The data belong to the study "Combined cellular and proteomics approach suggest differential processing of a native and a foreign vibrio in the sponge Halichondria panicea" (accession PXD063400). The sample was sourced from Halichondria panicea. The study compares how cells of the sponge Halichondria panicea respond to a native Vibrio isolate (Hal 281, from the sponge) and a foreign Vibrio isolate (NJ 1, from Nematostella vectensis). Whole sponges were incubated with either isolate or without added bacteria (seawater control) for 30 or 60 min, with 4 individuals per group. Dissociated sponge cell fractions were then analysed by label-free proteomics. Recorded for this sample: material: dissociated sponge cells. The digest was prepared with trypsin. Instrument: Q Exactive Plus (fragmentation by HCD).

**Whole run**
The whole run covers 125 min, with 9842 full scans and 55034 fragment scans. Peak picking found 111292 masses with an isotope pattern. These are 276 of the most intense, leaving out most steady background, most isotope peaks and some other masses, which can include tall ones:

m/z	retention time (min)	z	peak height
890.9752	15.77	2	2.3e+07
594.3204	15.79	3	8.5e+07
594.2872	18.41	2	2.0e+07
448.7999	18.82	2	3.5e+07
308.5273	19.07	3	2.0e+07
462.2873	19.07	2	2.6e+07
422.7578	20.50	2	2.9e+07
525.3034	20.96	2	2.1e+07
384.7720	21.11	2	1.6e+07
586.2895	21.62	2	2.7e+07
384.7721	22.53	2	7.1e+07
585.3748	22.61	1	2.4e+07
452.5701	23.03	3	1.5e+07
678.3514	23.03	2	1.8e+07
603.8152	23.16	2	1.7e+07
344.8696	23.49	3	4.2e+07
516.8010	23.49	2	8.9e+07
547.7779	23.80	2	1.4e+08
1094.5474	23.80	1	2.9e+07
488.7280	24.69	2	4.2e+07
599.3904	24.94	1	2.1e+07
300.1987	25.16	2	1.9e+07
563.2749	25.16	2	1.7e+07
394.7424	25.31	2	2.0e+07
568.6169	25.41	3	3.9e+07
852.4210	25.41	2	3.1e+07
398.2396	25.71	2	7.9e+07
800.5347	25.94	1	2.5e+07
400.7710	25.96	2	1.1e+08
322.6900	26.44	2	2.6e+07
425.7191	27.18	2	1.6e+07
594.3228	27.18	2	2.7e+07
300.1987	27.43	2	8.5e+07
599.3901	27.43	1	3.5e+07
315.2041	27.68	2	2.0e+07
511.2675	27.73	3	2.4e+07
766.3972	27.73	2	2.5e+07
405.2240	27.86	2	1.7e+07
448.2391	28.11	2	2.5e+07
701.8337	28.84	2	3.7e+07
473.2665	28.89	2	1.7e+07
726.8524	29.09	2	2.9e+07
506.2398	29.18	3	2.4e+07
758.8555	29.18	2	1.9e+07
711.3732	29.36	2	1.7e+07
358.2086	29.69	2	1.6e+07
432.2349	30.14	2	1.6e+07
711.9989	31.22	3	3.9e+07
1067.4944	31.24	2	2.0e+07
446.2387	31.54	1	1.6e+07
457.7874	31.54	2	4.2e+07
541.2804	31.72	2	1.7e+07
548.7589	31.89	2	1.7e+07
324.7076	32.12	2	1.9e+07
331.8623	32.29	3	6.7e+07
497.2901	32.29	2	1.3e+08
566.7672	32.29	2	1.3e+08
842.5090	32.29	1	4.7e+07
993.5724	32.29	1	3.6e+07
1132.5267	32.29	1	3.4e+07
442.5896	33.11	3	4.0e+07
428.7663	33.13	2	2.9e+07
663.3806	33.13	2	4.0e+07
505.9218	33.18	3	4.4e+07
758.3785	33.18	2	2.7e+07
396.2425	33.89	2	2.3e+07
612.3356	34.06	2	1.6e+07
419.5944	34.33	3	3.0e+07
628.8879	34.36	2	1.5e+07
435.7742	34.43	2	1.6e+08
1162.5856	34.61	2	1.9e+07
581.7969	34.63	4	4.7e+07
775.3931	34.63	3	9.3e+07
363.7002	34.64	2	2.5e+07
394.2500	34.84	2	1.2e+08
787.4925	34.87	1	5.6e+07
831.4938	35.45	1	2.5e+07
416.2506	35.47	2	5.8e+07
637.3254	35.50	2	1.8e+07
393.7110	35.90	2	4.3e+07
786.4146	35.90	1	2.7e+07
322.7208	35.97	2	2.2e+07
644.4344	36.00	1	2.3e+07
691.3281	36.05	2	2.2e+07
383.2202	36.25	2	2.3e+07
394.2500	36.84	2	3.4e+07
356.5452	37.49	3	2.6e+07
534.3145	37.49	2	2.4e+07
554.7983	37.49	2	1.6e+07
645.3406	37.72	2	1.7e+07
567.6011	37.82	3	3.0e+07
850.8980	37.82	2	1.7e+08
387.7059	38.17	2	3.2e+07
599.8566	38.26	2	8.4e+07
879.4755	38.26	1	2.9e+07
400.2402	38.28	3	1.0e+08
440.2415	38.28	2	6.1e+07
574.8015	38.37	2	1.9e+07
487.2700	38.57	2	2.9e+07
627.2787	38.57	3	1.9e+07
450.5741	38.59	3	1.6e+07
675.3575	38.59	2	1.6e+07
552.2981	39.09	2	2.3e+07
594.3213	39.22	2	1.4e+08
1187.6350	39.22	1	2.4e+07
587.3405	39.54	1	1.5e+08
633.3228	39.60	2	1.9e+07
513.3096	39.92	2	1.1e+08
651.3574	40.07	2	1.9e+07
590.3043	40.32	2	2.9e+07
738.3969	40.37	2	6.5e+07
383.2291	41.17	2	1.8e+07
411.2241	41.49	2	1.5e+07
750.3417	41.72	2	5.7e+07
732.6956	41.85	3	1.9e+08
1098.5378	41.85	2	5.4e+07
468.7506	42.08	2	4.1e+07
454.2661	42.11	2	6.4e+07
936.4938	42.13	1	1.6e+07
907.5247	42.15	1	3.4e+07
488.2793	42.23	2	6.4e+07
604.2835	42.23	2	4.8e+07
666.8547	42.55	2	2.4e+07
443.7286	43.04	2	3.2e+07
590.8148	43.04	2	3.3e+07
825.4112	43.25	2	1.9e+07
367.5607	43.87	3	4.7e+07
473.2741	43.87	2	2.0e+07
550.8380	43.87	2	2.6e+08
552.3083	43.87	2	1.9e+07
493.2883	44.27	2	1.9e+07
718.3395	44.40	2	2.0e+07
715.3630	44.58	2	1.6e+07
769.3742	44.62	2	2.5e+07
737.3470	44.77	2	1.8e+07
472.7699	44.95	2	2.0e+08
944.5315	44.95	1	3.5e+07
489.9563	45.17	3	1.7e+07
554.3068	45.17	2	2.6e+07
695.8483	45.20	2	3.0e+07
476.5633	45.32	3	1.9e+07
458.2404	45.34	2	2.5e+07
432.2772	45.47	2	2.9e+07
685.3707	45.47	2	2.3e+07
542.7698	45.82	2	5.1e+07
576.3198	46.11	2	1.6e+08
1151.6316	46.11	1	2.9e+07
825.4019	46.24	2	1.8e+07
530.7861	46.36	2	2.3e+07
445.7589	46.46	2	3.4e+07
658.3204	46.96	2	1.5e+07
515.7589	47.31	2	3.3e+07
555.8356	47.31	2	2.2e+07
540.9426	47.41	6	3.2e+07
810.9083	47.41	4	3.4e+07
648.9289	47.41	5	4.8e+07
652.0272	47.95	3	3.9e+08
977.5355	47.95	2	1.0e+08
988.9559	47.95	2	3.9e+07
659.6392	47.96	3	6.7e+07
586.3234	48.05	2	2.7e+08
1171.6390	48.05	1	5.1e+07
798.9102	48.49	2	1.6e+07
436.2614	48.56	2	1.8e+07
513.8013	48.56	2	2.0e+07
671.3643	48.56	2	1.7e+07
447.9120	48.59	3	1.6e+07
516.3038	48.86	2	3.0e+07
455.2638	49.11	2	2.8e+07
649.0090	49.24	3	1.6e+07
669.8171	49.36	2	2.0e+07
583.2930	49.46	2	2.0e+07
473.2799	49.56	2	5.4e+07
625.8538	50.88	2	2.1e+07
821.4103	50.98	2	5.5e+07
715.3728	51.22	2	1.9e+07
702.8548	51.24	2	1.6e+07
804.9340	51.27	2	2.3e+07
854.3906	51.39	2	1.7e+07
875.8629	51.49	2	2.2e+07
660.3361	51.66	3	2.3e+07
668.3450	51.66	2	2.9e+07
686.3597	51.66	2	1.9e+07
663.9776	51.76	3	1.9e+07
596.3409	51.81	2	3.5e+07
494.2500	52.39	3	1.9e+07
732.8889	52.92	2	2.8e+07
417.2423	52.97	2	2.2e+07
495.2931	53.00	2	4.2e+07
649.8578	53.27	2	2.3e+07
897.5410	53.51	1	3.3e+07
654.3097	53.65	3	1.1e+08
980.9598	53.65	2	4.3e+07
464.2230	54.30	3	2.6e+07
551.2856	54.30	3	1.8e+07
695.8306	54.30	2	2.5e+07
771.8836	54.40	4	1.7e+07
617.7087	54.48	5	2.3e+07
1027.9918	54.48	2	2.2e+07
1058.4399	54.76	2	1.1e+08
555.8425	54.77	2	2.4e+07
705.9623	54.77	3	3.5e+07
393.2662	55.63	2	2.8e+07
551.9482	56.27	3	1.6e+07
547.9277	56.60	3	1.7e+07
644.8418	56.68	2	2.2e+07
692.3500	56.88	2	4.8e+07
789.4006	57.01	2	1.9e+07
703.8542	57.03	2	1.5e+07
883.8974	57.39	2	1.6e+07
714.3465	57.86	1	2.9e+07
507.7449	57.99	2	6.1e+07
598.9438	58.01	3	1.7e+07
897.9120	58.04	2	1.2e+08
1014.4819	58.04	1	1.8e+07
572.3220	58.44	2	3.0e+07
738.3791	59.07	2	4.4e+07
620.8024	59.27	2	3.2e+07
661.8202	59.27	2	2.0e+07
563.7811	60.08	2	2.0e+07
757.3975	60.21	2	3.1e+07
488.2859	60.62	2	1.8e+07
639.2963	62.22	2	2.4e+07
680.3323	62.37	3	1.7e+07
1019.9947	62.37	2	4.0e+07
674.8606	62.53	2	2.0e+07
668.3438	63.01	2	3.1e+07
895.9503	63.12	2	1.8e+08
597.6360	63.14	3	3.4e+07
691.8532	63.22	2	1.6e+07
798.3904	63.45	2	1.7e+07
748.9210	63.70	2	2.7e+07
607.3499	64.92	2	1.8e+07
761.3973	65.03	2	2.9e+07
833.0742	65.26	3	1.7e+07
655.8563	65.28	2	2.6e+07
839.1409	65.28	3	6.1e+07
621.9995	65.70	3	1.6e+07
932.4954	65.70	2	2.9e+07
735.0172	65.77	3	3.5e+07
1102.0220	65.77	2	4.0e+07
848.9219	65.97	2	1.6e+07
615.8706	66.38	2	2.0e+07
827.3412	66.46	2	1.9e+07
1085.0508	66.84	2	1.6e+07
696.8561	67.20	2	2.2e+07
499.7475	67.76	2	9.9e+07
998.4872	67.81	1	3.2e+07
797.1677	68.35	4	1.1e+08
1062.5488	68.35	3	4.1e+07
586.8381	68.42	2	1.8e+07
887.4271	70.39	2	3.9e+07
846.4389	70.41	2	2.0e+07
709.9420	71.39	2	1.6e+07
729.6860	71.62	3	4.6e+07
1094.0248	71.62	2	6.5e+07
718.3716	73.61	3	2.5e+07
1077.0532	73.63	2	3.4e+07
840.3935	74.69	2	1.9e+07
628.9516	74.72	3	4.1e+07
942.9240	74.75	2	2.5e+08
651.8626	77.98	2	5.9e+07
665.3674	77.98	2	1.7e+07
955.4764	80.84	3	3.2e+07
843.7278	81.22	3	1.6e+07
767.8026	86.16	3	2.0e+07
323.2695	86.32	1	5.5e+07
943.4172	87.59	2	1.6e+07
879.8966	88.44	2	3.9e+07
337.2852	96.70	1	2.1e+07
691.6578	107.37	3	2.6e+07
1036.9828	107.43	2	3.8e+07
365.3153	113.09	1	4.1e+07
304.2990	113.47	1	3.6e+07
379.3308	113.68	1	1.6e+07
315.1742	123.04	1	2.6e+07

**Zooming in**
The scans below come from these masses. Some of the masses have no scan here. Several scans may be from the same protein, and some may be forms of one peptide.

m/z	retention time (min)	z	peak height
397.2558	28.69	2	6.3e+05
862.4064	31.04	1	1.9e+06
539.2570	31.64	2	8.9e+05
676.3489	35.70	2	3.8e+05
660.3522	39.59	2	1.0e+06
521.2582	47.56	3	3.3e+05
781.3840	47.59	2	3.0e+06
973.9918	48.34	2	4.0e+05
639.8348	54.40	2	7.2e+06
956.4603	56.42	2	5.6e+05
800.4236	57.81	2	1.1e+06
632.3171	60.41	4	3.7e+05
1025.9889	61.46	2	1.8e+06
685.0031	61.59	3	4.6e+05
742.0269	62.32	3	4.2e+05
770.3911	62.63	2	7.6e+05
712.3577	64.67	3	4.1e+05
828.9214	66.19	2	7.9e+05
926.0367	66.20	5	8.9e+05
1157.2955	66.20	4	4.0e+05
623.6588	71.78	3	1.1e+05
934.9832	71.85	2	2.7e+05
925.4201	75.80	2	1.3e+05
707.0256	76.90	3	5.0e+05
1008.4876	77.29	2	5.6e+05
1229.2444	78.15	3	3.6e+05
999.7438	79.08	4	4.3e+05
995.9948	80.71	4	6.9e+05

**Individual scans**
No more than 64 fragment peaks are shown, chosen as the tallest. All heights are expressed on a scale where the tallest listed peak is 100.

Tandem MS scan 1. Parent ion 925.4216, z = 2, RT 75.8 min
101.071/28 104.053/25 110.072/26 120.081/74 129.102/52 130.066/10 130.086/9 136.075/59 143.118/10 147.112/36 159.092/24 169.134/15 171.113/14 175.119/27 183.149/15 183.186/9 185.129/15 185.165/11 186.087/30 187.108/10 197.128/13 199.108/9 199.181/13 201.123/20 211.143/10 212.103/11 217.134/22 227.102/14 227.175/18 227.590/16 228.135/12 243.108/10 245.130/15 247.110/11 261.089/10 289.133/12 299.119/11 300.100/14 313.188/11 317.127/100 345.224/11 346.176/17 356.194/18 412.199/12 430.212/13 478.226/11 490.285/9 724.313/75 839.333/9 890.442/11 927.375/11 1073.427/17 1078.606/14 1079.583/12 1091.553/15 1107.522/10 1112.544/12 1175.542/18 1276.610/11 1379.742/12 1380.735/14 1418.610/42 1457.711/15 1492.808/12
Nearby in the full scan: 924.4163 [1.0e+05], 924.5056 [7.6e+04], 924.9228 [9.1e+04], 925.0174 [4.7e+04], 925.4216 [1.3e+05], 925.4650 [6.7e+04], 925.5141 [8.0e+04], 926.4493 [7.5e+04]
Peak assignments: 317.127 b3 | 724.313 y6 | 120.081 imm(F) | 136.075 imm(Y) | 129.102 y1-H2O | 1418.610 y12 | 147.112 y1 | 186.087 b2 | 101.071 a1 | 104.053 imm(M) | 217.134 int. ML-CO | 1073.427 y9 | 346.176 int. PFT | 245.130 int. ML | 183.149 int. LP-CO | 300.100 b3-NH3 | 430.212 b4 | 289.133 a3 | 412.199 b4-H2O | 299.119 b3-H2O | 211.143 int. LP | 839.333 y7 | 130.086 y1-NH3
Proposed peptide: QGMLPFTFSDPSDYDK as its M+2 isotope
Confidence: 90%

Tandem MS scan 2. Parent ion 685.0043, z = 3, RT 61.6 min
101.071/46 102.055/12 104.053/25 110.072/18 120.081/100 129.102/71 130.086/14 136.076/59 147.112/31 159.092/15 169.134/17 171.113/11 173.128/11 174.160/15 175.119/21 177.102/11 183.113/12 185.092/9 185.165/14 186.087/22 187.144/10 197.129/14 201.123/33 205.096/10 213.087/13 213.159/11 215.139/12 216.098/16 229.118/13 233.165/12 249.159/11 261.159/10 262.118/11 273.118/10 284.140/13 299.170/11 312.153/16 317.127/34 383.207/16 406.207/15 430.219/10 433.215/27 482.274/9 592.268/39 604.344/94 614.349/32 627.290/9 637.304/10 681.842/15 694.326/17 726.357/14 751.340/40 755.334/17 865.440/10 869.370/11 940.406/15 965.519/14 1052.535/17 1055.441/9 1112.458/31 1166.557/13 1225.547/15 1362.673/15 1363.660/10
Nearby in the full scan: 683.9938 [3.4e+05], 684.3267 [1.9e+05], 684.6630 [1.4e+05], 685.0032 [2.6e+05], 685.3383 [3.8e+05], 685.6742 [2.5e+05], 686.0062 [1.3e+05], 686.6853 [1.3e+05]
Peak assignments: 136.076 imm(Y) | 101.071 imm(Q) | 592.268 y6 | 1112.458 y11 | 175.119 y1 | 755.334 y7 | 383.207 int. PWV | 216.098 b2 | 1225.547 y12 | 406.207 y4 | 159.092 imm(W) | 940.406 y9 | 726.357 b7 | 102.055 imm(E) | 869.370 y8 | 273.118 b3 | 627.290 b6 | 482.274 int. PWVV | 1055.441 y10
Proposed peptide: SQGAPWVVIGDANYGEGSSR as its M+3 isotope
Confidence: 90%

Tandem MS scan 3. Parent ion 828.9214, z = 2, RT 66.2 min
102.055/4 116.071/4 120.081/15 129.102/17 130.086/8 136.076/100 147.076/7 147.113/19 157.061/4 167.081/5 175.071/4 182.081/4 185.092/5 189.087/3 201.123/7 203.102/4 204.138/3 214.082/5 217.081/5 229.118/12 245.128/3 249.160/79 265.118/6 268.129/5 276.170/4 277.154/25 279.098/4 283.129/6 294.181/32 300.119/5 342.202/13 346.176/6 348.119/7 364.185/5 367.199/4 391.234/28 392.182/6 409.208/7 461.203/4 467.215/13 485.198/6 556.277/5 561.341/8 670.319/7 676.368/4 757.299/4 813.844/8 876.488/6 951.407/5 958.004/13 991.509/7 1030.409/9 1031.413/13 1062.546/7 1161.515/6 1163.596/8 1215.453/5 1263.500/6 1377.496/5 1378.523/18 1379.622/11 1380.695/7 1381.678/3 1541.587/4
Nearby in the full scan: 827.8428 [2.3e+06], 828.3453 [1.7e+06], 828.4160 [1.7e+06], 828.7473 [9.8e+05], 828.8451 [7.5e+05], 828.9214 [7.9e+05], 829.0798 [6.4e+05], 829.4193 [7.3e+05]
Peak assignments: 136.076 imm(Y) | 249.160 a2 | 294.181 y2 | 391.234 y3 | 277.154 b2 | 147.113 y1 | 129.102 y1-H2O | 120.081 imm(F) | 229.118 int. LD | 561.341 y5 | 130.086 y1-NH3 | 1163.596 y11 | 201.123 int. LS | 1062.546 y10 | 991.509 y9 | 346.176 b3-H2O | 876.488 y8 | 217.081 int. SE | 364.185 b3 | 276.170 y2-H2O | 102.055 imm(E) | 676.368 y6 | 245.128 int. PF | 189.087 int. SE-CO
Proposed peptide: YLSETADSLDGLPFK as its M+1 isotope
Confidence: 99%

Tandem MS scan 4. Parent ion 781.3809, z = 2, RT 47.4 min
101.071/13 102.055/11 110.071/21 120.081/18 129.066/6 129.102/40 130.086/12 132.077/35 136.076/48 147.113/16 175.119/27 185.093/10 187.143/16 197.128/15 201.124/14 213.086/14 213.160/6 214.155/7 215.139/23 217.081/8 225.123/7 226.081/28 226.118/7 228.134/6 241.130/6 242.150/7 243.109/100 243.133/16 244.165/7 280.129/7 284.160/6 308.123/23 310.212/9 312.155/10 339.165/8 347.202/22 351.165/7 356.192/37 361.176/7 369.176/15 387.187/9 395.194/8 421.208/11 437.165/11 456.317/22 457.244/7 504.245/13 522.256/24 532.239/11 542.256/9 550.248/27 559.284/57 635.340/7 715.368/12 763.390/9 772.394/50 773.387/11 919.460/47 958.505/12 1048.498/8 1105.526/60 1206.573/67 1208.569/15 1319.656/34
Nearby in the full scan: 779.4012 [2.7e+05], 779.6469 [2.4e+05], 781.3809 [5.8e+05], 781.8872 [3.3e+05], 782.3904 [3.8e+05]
Peak assignments: 243.109 b2 | 1206.573 y12 | 1105.526 y11 | 559.284 y5 | 772.394 y8 | 919.460 y9 | 356.192 b3 | 1319.656 y13 | 226.081 b2-NH3 | 175.119 y1 | 215.139 int. LT | 347.202 y3 | 120.081 imm(F) | 187.143 int. LT-CO | 197.128 int. VP | 369.176 int. GVPD | 213.086 int. PD | 101.071 imm(Q) | 715.368 y7 | 102.055 imm(E) | 312.155 int. VPD | 185.093 int. PD-CO | 542.256 y5-NH3 | 217.081 int. DT | 339.165 b3-NH3 | 1048.498 y10 | 242.150 int. QL | 214.155 int. QL-CO | 457.244 b4
Proposed peptide: NQLTGEFGGVPDTAR
Confidence: 99%

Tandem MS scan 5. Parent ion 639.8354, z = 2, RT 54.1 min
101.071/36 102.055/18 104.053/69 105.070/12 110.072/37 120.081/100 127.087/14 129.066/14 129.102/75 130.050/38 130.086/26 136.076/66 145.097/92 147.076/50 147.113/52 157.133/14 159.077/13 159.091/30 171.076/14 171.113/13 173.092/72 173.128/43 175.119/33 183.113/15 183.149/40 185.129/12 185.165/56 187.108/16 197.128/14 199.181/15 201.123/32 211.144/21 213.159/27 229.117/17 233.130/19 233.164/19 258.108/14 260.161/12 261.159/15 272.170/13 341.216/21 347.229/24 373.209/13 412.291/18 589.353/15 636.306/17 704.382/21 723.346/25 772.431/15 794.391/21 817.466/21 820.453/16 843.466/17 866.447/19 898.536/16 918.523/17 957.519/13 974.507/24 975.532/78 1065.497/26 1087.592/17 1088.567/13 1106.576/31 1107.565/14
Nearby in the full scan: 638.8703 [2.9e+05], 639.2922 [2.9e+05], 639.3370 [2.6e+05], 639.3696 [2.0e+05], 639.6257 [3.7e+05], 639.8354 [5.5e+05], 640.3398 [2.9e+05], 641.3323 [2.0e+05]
Peak assignments: 129.102 y1-H2O | 104.053 imm(M) | 136.076 imm(Y) | 185.165 a2 | 147.113 y1 | 213.159 b2 | 1065.497 y8 | 130.086 y1-NH3 | 636.306 y4
Proposed peptide: VLANMIYYYK as its M+1 isotope
Confidence: 35%

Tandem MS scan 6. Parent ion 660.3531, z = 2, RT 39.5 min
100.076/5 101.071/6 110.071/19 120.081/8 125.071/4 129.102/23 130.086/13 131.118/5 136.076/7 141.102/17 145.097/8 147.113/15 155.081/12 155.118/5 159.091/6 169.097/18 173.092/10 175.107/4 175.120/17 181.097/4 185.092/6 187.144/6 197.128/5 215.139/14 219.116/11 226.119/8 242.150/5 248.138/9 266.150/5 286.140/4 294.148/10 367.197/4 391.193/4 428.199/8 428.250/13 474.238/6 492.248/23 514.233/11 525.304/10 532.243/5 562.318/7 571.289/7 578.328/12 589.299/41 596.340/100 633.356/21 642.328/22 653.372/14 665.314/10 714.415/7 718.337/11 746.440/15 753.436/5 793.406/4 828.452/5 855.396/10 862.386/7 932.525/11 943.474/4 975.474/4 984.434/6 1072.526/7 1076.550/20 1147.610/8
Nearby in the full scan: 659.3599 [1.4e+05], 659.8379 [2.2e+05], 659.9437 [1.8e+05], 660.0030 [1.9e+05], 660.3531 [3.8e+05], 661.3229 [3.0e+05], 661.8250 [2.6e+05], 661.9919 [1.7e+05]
Peak assignments: 129.102 y1-H2O | 633.356 y6 | 147.113 y1 | 746.440 y7 | 130.086 y1-NH3 | 155.081 b2-H2O | 932.525 y8 | 173.092 b2 | 145.097 a2 | 1147.610 y11 | 226.119 b3-H2O | 562.318 y5 | 159.091 imm(W) | 101.071 imm(Q)
Proposed peptide: ATAGSWIASQTVK
Confidence: 99%

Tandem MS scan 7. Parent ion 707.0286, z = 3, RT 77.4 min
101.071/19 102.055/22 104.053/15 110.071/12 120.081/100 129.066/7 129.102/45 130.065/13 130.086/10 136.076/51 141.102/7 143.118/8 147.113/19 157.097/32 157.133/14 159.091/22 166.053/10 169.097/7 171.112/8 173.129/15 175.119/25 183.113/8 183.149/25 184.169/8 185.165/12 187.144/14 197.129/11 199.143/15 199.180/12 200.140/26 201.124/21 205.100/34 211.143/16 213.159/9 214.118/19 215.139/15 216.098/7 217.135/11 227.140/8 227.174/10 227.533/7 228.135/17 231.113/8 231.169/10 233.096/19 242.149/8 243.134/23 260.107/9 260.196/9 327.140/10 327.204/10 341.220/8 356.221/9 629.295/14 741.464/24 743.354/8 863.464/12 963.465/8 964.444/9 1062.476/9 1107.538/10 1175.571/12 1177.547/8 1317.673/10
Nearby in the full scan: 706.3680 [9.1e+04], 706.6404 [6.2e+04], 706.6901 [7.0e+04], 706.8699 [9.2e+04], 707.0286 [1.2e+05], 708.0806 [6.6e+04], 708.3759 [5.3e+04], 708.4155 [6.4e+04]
Peak assignments: 120.081 imm(F) | 129.102 y1-H2O | 205.100 a2 | 102.055 imm(E) | 233.096 b2 | 147.113 y1 | 101.071 imm(Q) | 104.053 imm(M) | 110.071 imm(H) | 1175.571 y11 | 130.086 y1-NH3 | 260.196 y2 | 1062.476 y10 | 341.220 int. LLN | 743.354 y7
Proposed peptide: TMLELLNQLDGFSSHGDIK as its M+1 isotope
Confidence: 80%

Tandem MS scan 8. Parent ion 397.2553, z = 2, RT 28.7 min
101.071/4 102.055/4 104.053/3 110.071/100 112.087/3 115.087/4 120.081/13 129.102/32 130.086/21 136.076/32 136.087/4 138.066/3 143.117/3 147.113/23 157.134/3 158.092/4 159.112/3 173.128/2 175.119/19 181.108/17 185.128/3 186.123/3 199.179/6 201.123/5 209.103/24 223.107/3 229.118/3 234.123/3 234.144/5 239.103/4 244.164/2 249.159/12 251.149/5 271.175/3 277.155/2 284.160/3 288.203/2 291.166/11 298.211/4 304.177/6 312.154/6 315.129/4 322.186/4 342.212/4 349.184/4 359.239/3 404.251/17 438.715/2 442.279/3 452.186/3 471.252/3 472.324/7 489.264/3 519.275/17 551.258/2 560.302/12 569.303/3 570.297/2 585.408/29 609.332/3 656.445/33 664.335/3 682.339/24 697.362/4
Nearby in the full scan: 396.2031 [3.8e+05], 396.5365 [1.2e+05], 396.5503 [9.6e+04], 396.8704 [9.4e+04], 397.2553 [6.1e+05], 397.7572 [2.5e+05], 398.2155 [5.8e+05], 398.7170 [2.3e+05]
Peak assignments: 110.071 imm(H) | 656.445 y6 | 585.408 y5 | 209.103 b2 | 175.119 y1 | 181.108 a2 | 472.324 y4 | 304.177 b3-H2O | 158.092 y1-NH3 | 322.186 b3 | 342.212 y3-NH3 | 298.211 int. ALL | 271.175 y2-NH3 | 157.134 int. AL-CO | 185.128 int. AL | 359.239 y3 | 112.087 imm(R-NH3) | 288.203 y2
Proposed peptide: HALLALR
Confidence: 99%

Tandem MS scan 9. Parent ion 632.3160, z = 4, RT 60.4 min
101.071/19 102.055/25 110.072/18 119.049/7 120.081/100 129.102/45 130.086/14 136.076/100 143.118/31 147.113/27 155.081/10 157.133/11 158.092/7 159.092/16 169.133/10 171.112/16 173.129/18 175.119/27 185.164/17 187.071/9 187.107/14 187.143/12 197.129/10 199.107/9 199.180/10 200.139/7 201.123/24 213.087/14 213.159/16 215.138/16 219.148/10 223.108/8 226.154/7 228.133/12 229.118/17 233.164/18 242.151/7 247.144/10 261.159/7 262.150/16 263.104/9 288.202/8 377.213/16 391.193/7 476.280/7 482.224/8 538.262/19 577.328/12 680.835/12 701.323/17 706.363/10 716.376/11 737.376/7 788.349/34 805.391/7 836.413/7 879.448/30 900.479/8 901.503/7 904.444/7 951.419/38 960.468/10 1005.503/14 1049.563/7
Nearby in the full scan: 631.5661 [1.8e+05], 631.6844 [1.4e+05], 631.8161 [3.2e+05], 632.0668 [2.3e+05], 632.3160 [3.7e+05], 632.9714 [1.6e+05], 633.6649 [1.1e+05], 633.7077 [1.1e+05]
Peak assignments: 136.076 imm(Y) | 120.081 imm(F) | 951.419 y7 | 788.349 y6 | 879.448 b7 | 175.119 y1 | 102.055 imm(E) | 201.123 b2 | 538.262 y4 | 101.071 imm(Q) | 110.072 imm(H) | 173.129 a2 | 701.323 y5 | 185.164 int. LV-CO | 229.118 b4-H2O++ | 213.159 int. LV | 262.150 y2 | 680.835 b12++ | 716.376 b6 | 155.081 int. PG | 482.224 int. PPGTE | 242.151 int. LQ | 737.376 b13++ | 391.193 y3 | 158.092 y1-NH3
Proposed peptide: VTHHLQYPPGTELVYSYFESR as its M+3 isotope
Confidence: 99%

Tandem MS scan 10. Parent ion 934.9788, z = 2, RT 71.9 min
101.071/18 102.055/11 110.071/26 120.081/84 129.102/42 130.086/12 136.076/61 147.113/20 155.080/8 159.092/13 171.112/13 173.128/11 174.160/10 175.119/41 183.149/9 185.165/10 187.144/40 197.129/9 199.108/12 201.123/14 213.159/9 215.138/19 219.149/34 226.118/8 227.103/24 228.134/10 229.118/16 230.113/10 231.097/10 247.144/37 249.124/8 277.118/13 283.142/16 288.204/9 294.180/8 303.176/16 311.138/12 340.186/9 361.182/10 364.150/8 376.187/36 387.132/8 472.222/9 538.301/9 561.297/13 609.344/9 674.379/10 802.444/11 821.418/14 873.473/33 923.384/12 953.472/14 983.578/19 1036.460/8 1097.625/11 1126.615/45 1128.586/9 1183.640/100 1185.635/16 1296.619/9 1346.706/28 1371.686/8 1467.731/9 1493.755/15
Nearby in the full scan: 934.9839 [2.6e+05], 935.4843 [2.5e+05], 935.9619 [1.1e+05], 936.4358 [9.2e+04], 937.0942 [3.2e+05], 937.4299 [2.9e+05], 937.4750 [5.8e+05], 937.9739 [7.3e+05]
Peak assignments: 1183.640 y12 | 120.081 imm(F) | 136.076 imm(Y) | 1126.615 y11 | 175.119 y1 | 247.144 b2 | 376.187 b3 | 219.149 a2 | 873.473 y8 | 1346.706 y13 | 101.071 imm(Q) | 283.142 int. FY-CO | 229.118 int. VE | 1493.755 y14 | 201.123 int. LS | 277.118 int. EF | 171.112 int. VA | 561.297 y5 | 311.138 int. FY | 802.444 y7 | 102.055 imm(E) | 173.128 int. LS-CO | 674.379 y6 | 361.182 y3 | 228.134 int. GVA | 249.124 int. EF-CO | 155.080 int. GP
Proposed peptide: FVEFYGPGVAQLSIADR
Confidence: 99%

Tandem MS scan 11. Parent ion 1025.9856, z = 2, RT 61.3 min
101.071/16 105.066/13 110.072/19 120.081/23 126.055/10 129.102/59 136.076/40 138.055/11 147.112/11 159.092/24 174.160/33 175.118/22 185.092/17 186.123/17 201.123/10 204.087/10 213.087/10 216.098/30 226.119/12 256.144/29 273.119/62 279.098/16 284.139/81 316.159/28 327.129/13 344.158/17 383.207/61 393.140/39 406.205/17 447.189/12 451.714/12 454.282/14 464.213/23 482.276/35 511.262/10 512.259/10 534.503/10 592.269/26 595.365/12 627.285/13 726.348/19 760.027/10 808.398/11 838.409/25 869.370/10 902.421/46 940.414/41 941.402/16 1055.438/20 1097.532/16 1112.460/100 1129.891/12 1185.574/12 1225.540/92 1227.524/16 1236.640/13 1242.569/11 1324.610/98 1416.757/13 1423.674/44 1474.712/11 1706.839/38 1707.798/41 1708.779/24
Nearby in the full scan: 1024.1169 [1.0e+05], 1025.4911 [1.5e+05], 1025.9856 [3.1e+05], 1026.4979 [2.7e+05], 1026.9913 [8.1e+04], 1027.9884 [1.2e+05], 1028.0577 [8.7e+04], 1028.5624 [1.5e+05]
Peak assignments: 1112.460 y11 | 1324.610 y13 | 1225.540 y12 | 284.139 int. PW | 273.119 b3 | 383.207 int. PWV | 1423.674 y14 | 940.414 y9 | 136.076 imm(Y) | 482.276 int. PWVV | 216.098 b2 | 256.144 int. PW-CO | 316.159 a4 | 592.269 y6 | 159.092 imm(W) | 175.118 y1 | 1055.438 y10 | 726.348 b7 | 406.205 y4 | 344.158 b4 | 101.071 imm(Q) | 327.129 b4-NH3 | 627.285 b6 | 226.119 int. GAP | 808.398 b8-NH3 | 869.370 y8
Proposed peptide: SQGAPWVVIGDANYGEGSSR as its M+1 isotope
Confidence: 99%

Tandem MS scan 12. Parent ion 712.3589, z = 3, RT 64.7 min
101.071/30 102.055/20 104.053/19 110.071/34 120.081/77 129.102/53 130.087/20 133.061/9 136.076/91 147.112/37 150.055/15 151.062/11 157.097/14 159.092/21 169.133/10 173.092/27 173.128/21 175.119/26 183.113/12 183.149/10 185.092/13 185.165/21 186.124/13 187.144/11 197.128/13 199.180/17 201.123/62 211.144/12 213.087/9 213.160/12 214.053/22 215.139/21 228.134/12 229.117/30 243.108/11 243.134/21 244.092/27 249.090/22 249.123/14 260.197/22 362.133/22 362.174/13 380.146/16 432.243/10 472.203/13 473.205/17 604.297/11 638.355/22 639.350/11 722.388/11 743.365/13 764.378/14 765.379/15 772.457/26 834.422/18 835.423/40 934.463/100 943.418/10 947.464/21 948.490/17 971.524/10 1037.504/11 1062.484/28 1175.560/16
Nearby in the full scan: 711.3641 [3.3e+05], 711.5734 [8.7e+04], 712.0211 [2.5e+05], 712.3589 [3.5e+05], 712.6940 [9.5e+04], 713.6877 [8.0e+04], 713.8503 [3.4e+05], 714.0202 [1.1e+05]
Peak assignments: 120.081 imm(F) | 129.102 y1-H2O | 147.112 y1 | 110.071 imm(H) | 101.071 imm(Q) | 1062.484 y10 | 260.197 y2 | 249.090 b2 | 947.464 y9 | 130.087 y1-NH3 | 102.055 imm(E) | 104.053 imm(M) | 473.205 b4-H2O | 1175.560 y11 | 743.365 y7 | 185.092 b2-CH4SO | 362.174 b3 | 604.297 b5 | 432.243 y4
Proposed peptide: TM(+15.99)LELLNQLDGFSSHGDIK as its M+1 isotope
Confidence: 95%

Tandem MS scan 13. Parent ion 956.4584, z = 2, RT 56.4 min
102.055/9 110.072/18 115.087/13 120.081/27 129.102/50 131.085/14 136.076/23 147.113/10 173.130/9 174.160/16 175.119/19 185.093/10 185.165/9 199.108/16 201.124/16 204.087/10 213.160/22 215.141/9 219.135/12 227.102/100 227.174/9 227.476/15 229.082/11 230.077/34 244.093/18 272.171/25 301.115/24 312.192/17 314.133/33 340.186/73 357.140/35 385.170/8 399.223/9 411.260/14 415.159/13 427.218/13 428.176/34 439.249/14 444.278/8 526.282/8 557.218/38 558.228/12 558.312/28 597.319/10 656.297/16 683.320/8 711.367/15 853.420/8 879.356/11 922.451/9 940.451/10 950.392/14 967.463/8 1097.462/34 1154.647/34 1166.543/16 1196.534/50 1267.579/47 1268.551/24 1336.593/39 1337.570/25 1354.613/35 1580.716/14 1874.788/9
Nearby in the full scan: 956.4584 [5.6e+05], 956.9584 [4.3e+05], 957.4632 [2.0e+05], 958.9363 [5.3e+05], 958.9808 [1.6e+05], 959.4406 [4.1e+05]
Peak assignments: 340.186 int. PEI | 1196.534 b11 | 1267.579 b12 | 1336.593 b13-H2O | 1354.613 b13 | 1097.462 b10 | 230.077 b2 | 314.133 int. SPE | 558.312 y5 | 120.081 imm(F) | 1337.570 b13-NH3 | 301.115 b3 | 110.072 imm(H) | 201.124 y2-H2O | 1580.716 b15 | 950.392 b9 | 427.218 int. SPEI | 415.159 b4 | 219.135 y2 | 879.356 b8 | 102.055 y1-H2O | 683.320 int. PETHAF | 385.170 int. ASPE
Proposed peptide: NDANPETHAFVASPEIVT
Confidence: 99%

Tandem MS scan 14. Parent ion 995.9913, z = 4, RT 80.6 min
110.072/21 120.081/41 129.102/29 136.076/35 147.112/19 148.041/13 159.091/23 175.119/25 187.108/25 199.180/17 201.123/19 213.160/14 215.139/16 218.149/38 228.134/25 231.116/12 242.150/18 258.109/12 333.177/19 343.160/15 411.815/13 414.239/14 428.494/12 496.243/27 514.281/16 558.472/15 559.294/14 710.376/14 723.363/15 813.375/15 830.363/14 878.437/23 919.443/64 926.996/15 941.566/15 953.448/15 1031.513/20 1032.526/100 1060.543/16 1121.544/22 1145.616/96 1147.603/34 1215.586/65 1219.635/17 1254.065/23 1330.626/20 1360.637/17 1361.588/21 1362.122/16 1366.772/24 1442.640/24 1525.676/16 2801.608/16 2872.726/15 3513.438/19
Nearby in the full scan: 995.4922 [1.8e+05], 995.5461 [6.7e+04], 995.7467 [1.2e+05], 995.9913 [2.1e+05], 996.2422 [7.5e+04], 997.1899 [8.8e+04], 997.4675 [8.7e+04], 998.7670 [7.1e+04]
Peak assignments: 1032.526 b10 | 1145.616 b11 | 1215.586 y11 | 919.443 b9 | 120.081 imm(F) | 218.149 y2 | 136.076 imm(Y) | 129.102 y1-H2O | 496.243 y4 | 228.134 int. IGG | 159.091 imm(W) | 1254.065 y22++ | 110.072 imm(H) | 1031.513 y9 | 1330.626 y12 | 147.112 y1 | 333.177 y3 | 201.123 y2-NH3 | 242.150 int. QL | 1360.637 y25++ | 215.139 int. TL | 343.160 int. PSGT | 710.376 y6
Proposed peptide: AMSRPFGTALLIGGVDDDGPQLWHLDPSGTYTLYDAK as its M+3 isotope
Confidence: 90%

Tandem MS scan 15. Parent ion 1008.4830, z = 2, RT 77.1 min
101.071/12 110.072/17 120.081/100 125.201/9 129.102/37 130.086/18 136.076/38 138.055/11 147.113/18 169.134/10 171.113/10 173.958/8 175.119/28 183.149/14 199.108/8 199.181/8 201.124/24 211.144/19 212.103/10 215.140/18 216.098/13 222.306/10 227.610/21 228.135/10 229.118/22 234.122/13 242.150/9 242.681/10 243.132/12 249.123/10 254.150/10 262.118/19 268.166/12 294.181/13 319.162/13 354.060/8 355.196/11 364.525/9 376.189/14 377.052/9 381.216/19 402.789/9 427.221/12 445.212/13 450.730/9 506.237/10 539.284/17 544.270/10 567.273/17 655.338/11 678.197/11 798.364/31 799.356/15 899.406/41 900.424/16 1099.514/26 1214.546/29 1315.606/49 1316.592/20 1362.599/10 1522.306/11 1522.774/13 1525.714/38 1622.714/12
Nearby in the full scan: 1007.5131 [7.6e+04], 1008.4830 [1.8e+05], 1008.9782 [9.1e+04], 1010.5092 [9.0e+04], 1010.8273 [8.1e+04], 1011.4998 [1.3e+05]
Peak assignments: 120.081 imm(F) | 1315.606 y13 | 899.406 y9 | 1525.714 y15 | 129.102 y1-H2O | 798.364 y8 | 1214.546 y12 | 1099.514 y11 | 201.124 a2 | 229.118 b2 | 381.216 y3 | 262.118 int. FN | 211.144 int. PL | 130.086 y1-NH3 | 215.140 int. LT | 147.113 y1 | 539.284 y5 | 183.149 int. PL-CO | 376.189 b3 | 294.181 y2 | 234.122 int. FN-CO | 427.221 int. PLTD | 212.103 int. NP
Proposed peptide: LDFNPLTDSLTGSDGTSFK as its M+1 isotope
Confidence: 60%
Competing matches: LDFN(+0.98)PLTDSLTGSDGTSFK [40%]
The extra dalton could be deamidation or an isotope peak.

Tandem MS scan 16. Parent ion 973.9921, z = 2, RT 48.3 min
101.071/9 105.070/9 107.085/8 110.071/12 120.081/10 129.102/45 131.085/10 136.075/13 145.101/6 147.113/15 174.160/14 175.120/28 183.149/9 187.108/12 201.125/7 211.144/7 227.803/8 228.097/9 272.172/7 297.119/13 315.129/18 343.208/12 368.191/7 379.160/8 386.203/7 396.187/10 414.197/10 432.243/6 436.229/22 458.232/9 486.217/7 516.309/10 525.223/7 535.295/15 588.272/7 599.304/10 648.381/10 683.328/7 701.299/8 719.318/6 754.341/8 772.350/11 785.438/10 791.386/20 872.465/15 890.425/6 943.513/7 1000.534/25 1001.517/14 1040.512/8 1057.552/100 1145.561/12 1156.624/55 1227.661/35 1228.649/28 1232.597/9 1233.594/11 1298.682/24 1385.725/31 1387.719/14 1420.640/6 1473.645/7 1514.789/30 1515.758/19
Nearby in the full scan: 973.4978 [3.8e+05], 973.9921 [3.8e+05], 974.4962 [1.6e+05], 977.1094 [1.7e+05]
Peak assignments: 1057.552 y10 | 1156.624 y11 | 1227.661 y12 | 1385.725 y14 | 1514.789 y15 | 175.120 y1 | 1000.534 y9 | 1298.682 y13 | 436.229 y3 | 315.129 b4-H2O | 535.295 y4 | 872.465 y7 | 110.071 imm(H) | 187.108 int. SV | 772.350 b9-H2O | 414.197 b5-H2O | 120.081 imm(F) | 785.438 y6 | 648.381 y5 | 228.097 b3-H2O | 1040.512 y10-NH3 | 701.299 b8-H2O | 943.513 y8 | 719.318 b8
Proposed peptide: GSTSVESAAVGGASHLVNFR as its M+1 isotope
Confidence: 99%

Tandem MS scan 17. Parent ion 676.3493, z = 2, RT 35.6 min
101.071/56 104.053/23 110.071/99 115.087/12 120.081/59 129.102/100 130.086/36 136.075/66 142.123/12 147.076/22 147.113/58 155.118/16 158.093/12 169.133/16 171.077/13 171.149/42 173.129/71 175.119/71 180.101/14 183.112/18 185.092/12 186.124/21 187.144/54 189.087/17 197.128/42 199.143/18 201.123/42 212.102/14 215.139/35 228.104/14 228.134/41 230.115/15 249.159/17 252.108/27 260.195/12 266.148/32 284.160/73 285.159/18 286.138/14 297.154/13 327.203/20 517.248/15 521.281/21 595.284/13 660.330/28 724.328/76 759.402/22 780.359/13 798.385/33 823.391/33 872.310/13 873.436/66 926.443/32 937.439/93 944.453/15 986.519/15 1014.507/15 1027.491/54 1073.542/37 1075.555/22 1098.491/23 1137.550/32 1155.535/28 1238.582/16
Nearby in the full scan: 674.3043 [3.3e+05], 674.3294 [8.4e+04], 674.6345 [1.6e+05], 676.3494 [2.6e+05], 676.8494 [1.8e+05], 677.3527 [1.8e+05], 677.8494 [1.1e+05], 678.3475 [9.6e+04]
Peak assignments: 937.439 y8 | 724.328 y6 | 284.160 b3-H2O | 175.119 y1 | 873.436 y8-CH4SO | 187.144 a2 | 197.128 b2-H2O | 215.139 b2 | 823.391 y7 | 1137.550 y10 | 660.330 y6-CH4SO | 104.053 imm(M) | 759.402 y7-CH4SO | 327.203 int. INV | 1014.507 b10-CH4SO | 517.248 y9-NH3++ | 986.519 y9-CH4SO | 595.284 y5 | 158.093 y1-NH3
Proposed peptide: LTSINVEM(+15.99)SSVR
Confidence: 99%

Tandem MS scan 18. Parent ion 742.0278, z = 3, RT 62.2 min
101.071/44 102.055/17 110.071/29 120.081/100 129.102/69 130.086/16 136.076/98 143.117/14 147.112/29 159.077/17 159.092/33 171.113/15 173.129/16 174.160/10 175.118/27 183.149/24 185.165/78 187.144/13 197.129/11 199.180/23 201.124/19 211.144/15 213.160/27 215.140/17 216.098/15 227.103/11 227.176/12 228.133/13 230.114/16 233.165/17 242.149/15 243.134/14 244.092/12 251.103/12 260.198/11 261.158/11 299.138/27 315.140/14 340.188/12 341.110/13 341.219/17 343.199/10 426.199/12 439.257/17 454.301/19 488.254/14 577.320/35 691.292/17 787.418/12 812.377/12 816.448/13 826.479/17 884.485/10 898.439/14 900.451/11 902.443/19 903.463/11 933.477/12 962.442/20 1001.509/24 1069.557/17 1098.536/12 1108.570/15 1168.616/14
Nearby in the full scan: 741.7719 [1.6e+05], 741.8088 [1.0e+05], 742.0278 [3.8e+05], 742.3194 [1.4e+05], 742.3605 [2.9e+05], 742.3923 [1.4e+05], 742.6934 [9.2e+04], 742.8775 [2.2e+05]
Peak assignments: 136.076 imm(Y) | 185.165 a2 | 129.102 y1-H2O | 101.071 imm(Q) | 147.112 y1 | 110.071 imm(H) | 213.160 b2 | 962.442 y8 | 691.292 y5 | 102.055 imm(E) | 341.219 b3 | 130.086 y1-NH3 | 933.477 b9
Proposed peptide: VIQGDGISYESLSAIM(+15.99)EHMK
Confidence: 40%
Competing matches: VIQGDGISYESLSAIMEHM(+15.99)K [10%]
Localization is not certain.

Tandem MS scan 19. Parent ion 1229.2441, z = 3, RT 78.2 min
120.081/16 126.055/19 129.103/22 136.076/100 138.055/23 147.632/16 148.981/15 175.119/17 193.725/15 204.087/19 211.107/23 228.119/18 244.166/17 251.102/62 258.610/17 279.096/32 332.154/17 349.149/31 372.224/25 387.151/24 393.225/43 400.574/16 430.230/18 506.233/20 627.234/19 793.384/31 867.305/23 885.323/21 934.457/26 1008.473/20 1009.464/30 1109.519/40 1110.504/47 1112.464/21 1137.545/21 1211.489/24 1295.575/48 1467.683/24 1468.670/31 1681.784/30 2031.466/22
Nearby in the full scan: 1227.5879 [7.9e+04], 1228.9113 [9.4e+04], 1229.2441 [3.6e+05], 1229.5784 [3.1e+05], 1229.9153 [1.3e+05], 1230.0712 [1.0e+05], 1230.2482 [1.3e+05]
Peak assignments: 136.076 imm(Y) | 251.102 a2 | 393.225 y3 | 1109.519 y10 | 279.096 b2 | 793.384 y7 | 349.149 int. YGQ | 1009.464 y18-NH3++ | 1467.683 y13 | 387.151 int. QEE | 867.305 b7-H2O | 1112.464 b10 | 1137.545 y21++ | 885.323 b7 | 1008.473 y9 | 506.233 int. PAAEH | 627.234 b5 | 175.119 y1 | 120.081 imm(F)
Proposed peptide: DYYGQEEVAGVSIPAAEHSTITAWTQSGEVDAFR as its M+1 isotope
Confidence: 90%

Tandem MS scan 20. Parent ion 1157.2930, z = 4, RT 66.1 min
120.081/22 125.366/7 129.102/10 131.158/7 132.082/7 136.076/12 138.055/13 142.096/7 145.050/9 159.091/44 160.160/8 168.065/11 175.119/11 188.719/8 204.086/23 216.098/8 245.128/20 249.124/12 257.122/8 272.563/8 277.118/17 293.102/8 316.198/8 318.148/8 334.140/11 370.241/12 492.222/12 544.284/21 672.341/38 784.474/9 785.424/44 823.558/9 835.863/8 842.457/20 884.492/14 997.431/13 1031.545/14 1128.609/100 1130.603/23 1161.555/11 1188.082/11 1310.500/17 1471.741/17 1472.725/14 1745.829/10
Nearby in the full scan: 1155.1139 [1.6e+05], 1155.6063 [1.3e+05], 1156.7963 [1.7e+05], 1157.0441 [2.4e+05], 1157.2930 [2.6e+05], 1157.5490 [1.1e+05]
Peak assignments: 1128.609 y10 | 159.091 imm(W) | 785.424 y7 | 672.341 y6 | 120.081 imm(F) | 544.284 y5 | 245.128 int. PF | 277.118 b2 | 884.492 y8 | 249.124 a2 | 136.076 imm(Y) | 334.140 b3 | 175.119 y1 | 216.098 int. QS | 257.122 int. QQ
Proposed peptide: FEGWTEDSGHYPSLEWAQQSPPAHHTYNELPFVIQGQSPR as its M+3 isotope
Confidence: 75%
Competing matches: FEGWTEDSGHYPSLEWAQQSPPAHHTYN(+0.98)ELPFVIQGQSPR as its M+2 isotope [5%]; FEGWTEDSGHYPSLEWAQQ(+0.98)SPPAHHTYNELPFVIQGQSPR as its M+2 isotope [5%]
The extra dalton could be deamidation or an isotope peak.

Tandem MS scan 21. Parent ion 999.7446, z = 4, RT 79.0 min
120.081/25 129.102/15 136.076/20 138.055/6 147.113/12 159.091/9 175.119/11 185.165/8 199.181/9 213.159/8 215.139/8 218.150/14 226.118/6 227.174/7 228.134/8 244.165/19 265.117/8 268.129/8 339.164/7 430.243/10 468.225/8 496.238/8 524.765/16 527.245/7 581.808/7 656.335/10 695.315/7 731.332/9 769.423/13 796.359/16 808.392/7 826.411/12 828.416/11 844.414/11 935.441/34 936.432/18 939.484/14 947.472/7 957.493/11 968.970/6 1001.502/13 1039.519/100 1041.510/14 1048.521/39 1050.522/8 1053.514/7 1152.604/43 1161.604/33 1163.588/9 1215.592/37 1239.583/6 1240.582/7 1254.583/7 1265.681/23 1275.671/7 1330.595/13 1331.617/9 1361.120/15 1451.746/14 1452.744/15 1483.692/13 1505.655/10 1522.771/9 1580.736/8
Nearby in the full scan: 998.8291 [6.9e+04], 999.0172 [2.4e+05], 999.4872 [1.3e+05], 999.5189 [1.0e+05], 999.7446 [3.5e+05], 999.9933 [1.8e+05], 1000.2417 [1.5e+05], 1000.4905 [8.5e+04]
Peak assignments: 1048.521 b10 | 1215.592 y11 | 935.441 b9 | 1161.604 b11 | 120.081 imm(F) | 136.076 imm(Y) | 524.765 b10++ | 129.102 y1-H2O | 218.150 y2 | 1330.595 y12 | 147.113 y1 | 159.091 imm(W) | 496.238 y4 | 468.225 b9++ | 1580.736 y14 | 228.134 int. IGG
Proposed peptide: AM(+15.99)SRPFGTALLIGGVDDDGPQLWHLDPSGTYTLYDAK as its M+2 isotope
Confidence: 60%
Competing matches: AM(+15.99)SRPFGTALLIGGVDDDGPQ(+0.98)LWHLDPSGTYTLYDAK as its M+1 isotope [25%]
The extra dalton could be deamidation or an isotope peak.

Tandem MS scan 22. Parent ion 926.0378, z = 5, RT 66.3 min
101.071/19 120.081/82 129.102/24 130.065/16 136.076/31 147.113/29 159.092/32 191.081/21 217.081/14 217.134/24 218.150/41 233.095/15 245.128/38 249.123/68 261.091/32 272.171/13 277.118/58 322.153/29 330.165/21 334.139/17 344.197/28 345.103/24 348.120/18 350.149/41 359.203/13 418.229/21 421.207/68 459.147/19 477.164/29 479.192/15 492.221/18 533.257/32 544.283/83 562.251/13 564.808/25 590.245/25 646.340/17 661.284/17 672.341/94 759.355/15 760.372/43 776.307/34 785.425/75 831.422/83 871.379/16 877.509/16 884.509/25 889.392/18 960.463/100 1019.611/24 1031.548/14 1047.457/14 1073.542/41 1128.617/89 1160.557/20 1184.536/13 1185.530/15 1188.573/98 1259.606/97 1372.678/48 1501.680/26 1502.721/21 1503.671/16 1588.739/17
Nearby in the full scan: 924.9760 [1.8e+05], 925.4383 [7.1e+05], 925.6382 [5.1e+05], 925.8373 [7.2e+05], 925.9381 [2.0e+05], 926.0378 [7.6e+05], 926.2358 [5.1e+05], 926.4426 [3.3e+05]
Peak assignments: 672.341 y6 | 1128.617 y10 | 544.283 y5 | 120.081 imm(F) | 785.425 y7 | 249.123 a2 | 277.118 b2 | 159.092 imm(W) | 136.076 imm(Y) | 344.197 int. PFV | 564.808 y10++ | 330.165 int. SLE | 101.071 imm(Q) | 334.139 b3 | 272.171 y2 | 359.203 y3
Proposed peptide: FEGWTEDSGHYPSLEWAQQSPPAHHTYNELPFVIQGQSPR as its M+3 isotope
Confidence: 60%
Competing matches: FEGWTEDSGHYPSLEWAQQSPPAHHTYN(+0.98)ELPFVIQGQSPR as its M+2 isotope [30%]
The extra dalton could be deamidation or an isotope peak.

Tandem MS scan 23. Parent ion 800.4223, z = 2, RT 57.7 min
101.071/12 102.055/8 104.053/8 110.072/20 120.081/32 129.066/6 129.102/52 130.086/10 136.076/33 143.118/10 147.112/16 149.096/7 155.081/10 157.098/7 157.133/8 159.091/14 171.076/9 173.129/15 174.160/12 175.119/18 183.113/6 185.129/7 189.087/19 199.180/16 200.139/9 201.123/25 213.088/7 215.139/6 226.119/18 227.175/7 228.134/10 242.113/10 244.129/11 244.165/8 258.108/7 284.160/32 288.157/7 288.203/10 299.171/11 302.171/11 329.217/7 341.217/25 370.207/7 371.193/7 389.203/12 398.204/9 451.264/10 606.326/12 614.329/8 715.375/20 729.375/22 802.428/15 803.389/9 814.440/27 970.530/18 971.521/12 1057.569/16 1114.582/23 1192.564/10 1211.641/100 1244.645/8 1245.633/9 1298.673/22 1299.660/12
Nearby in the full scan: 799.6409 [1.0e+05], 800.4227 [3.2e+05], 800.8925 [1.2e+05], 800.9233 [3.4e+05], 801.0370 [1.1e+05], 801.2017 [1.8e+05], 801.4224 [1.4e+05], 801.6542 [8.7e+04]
Peak assignments: 1211.641 y11 | 129.102 int. GV-CO | 136.076 imm(Y) | 284.160 b3-H2O | 814.440 y6 | 201.123 int. SL | 1114.582 y10 | 1298.673 y12 | 715.375 y5 | 189.087 b2 | 175.119 y1 | 226.119 int. SGV-H2O | 970.530 y8 | 1057.569 y9 | 173.129 int. SL-CO | 389.203 b4 | 606.326 y11++ | 244.129 int. SGV | 302.171 b3 | 155.081 int. PG | 242.113 int. SPG | 288.203 y2 | 451.264 y3 | 398.204 int. PGSGV | 171.076 b2-H2O | 614.329 y4 | 371.193 b4-H2O | 157.098 int. GV | 288.157 int. SLS | 183.113 int. SL-H2O
Proposed peptide: TSLSPGSGVVTYYLR
Confidence: 99%

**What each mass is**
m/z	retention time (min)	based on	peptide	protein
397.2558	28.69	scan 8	HALLALR	Proteasome subunit alpha type (A0A3Q8QF33)
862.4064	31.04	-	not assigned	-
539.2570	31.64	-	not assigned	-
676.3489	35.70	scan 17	LTSINVEM(+15.99)SSVR	Proteasome subunit alpha type (A0A3Q8QFZ6)
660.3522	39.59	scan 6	ATAGSWIASQTVK	Proteasome subunit beta (A0A3Q8QF19)
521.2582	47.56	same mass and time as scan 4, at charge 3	NQLTGEFGGVPDTAR	Aconitate hydratase, mitochondrial (A0A6G6CSZ8)
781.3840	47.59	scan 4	NQLTGEFGGVPDTAR	Aconitate hydratase, mitochondrial (A0A6G6CSZ8)
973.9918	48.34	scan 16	GSTSVESAAVGGASHLVNFR as its M+1 isotope	Nicotinamide phosphoribosyltransferase (A0A6C0SLC5)
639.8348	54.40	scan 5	VLANMIYYYK as its M+1 isotope (only a guess)	Proteasome subunit beta (A0A3Q8QF19), if the peptide is right
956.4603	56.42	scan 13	NDANPETHAFVASPEIVT	Aconitate hydratase, mitochondrial (A0A6G6CSZ8)
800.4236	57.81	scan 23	TSLSPGSGVVTYYLR	Cytoplasmic aconitate hydratase (A0A6G6CSS7)
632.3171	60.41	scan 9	VTHHLQYPPGTELVYSYFESR as its M+3 isotope	Nicotinamide phosphoribosyltransferase (A0A6C0SLC5)
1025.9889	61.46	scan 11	SQGAPWVVIGDANYGEGSSR as its M+1 isotope	Aconitate hydratase, mitochondrial (A0A6G6CSZ8)
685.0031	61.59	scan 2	SQGAPWVVIGDANYGEGSSR as its M+3 isotope	Aconitate hydratase, mitochondrial (A0A6G6CSZ8)
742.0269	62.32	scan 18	VIQGDGISYESLSAIM(+15.99)EHMK (only a guess)	Nicotinamide phosphoribosyltransferase (A0A6C0SLC5), if the peptide is right
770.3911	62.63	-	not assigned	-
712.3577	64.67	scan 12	TM(+15.99)LELLNQLDGFSSHGDIK as its M+1 isotope	26S proteasome regulatory subunit 6A-B (A0A3S8NUY2)
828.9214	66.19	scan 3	YLSETADSLDGLPFK as its M+1 isotope	Nicotinamide phosphoribosyltransferase (A0A6C0SLC5)
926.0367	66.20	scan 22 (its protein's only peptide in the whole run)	FEGWTEDSGHYPSLEWAQQSPPAHHTYNELPFVIQGQSPR as its M+3 isotope (uncertain)	cox1 (rests on one peptide)
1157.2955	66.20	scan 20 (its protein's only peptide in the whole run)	FEGWTEDSGHYPSLEWAQQSPPAHHTYNELPFVIQGQSPR as its M+3 isotope (uncertain)	cox1 (rests on one peptide)
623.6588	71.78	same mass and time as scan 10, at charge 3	FVEFYGPGVAQLSIADR	Cytoplasmic aconitate hydratase (A0A6G6CSS7)
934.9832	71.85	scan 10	FVEFYGPGVAQLSIADR	Cytoplasmic aconitate hydratase (A0A6G6CSS7)
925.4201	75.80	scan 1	QGMLPFTFSDPSDYDK as its M+2 isotope	Aconitate hydratase, mitochondrial (A0A6G6CSZ8)
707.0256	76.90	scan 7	TMLELLNQLDGFSSHGDIK as its M+1 isotope (uncertain)	26S proteasome regulatory subunit 6A-B (A0A3S8NUY2), if the peptide is right
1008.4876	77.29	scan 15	LDFNPLTDSLTGSDGTSFK as its M+1 isotope (uncertain)	Aconitate hydratase, mitochondrial (A0A6G6CSZ8)
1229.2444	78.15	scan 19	DYYGQEEVAGVSIPAAEHSTITAWTQSGEVDAFR as its M+1 isotope	Nicotinamide phosphoribosyltransferase (A0A6C0SLC5)
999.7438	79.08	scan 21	AM(+15.99)SRPFGTALLIGGVDDDGPQLWHLDPSGTYTLYDAK as its M+2 isotope (uncertain)	Proteasome subunit alpha type (A0A3Q8QFZ6)
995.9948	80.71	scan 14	AMSRPFGTALLIGGVDDDGPQLWHLDPSGTYTLYDAK as its M+3 isotope	Proteasome subunit alpha type (A0A3Q8QFZ6)

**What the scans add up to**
- Scans 1, 2, 4, 11, 13 and 15: 5 peptides of Aconitate hydratase, mitochondrial (A0A6G6CSZ8, Halichondria panicea). These scans cover residues 482-499, 507-525, 636-650, 654-673 and 704-719 of its 782 residues.
- Scans 3, 9, 16 and 19: 4 peptides of Nicotinamide phosphoribosyltransferase (A0A6C0SLC5, Halichondria panicea). These scans cover residues 14-34, 159-173, 181-200 and 213-246 of its 470 residues. Scan 18 may belong here too.
- Scans 10 and 23: 2 peptides of Cytoplasmic aconitate hydratase (A0A6G6CSS7, Halichondria panicea). These scans cover residues 277-293 and 469-483 of its 891 residues.
- Scans 14, 17 and 21: 2 peptides of Proteasome subunit alpha type (A0A3Q8QFZ6, Halichondria panicea). These scans cover residues 134-170 and 212-223 of its 247 residues.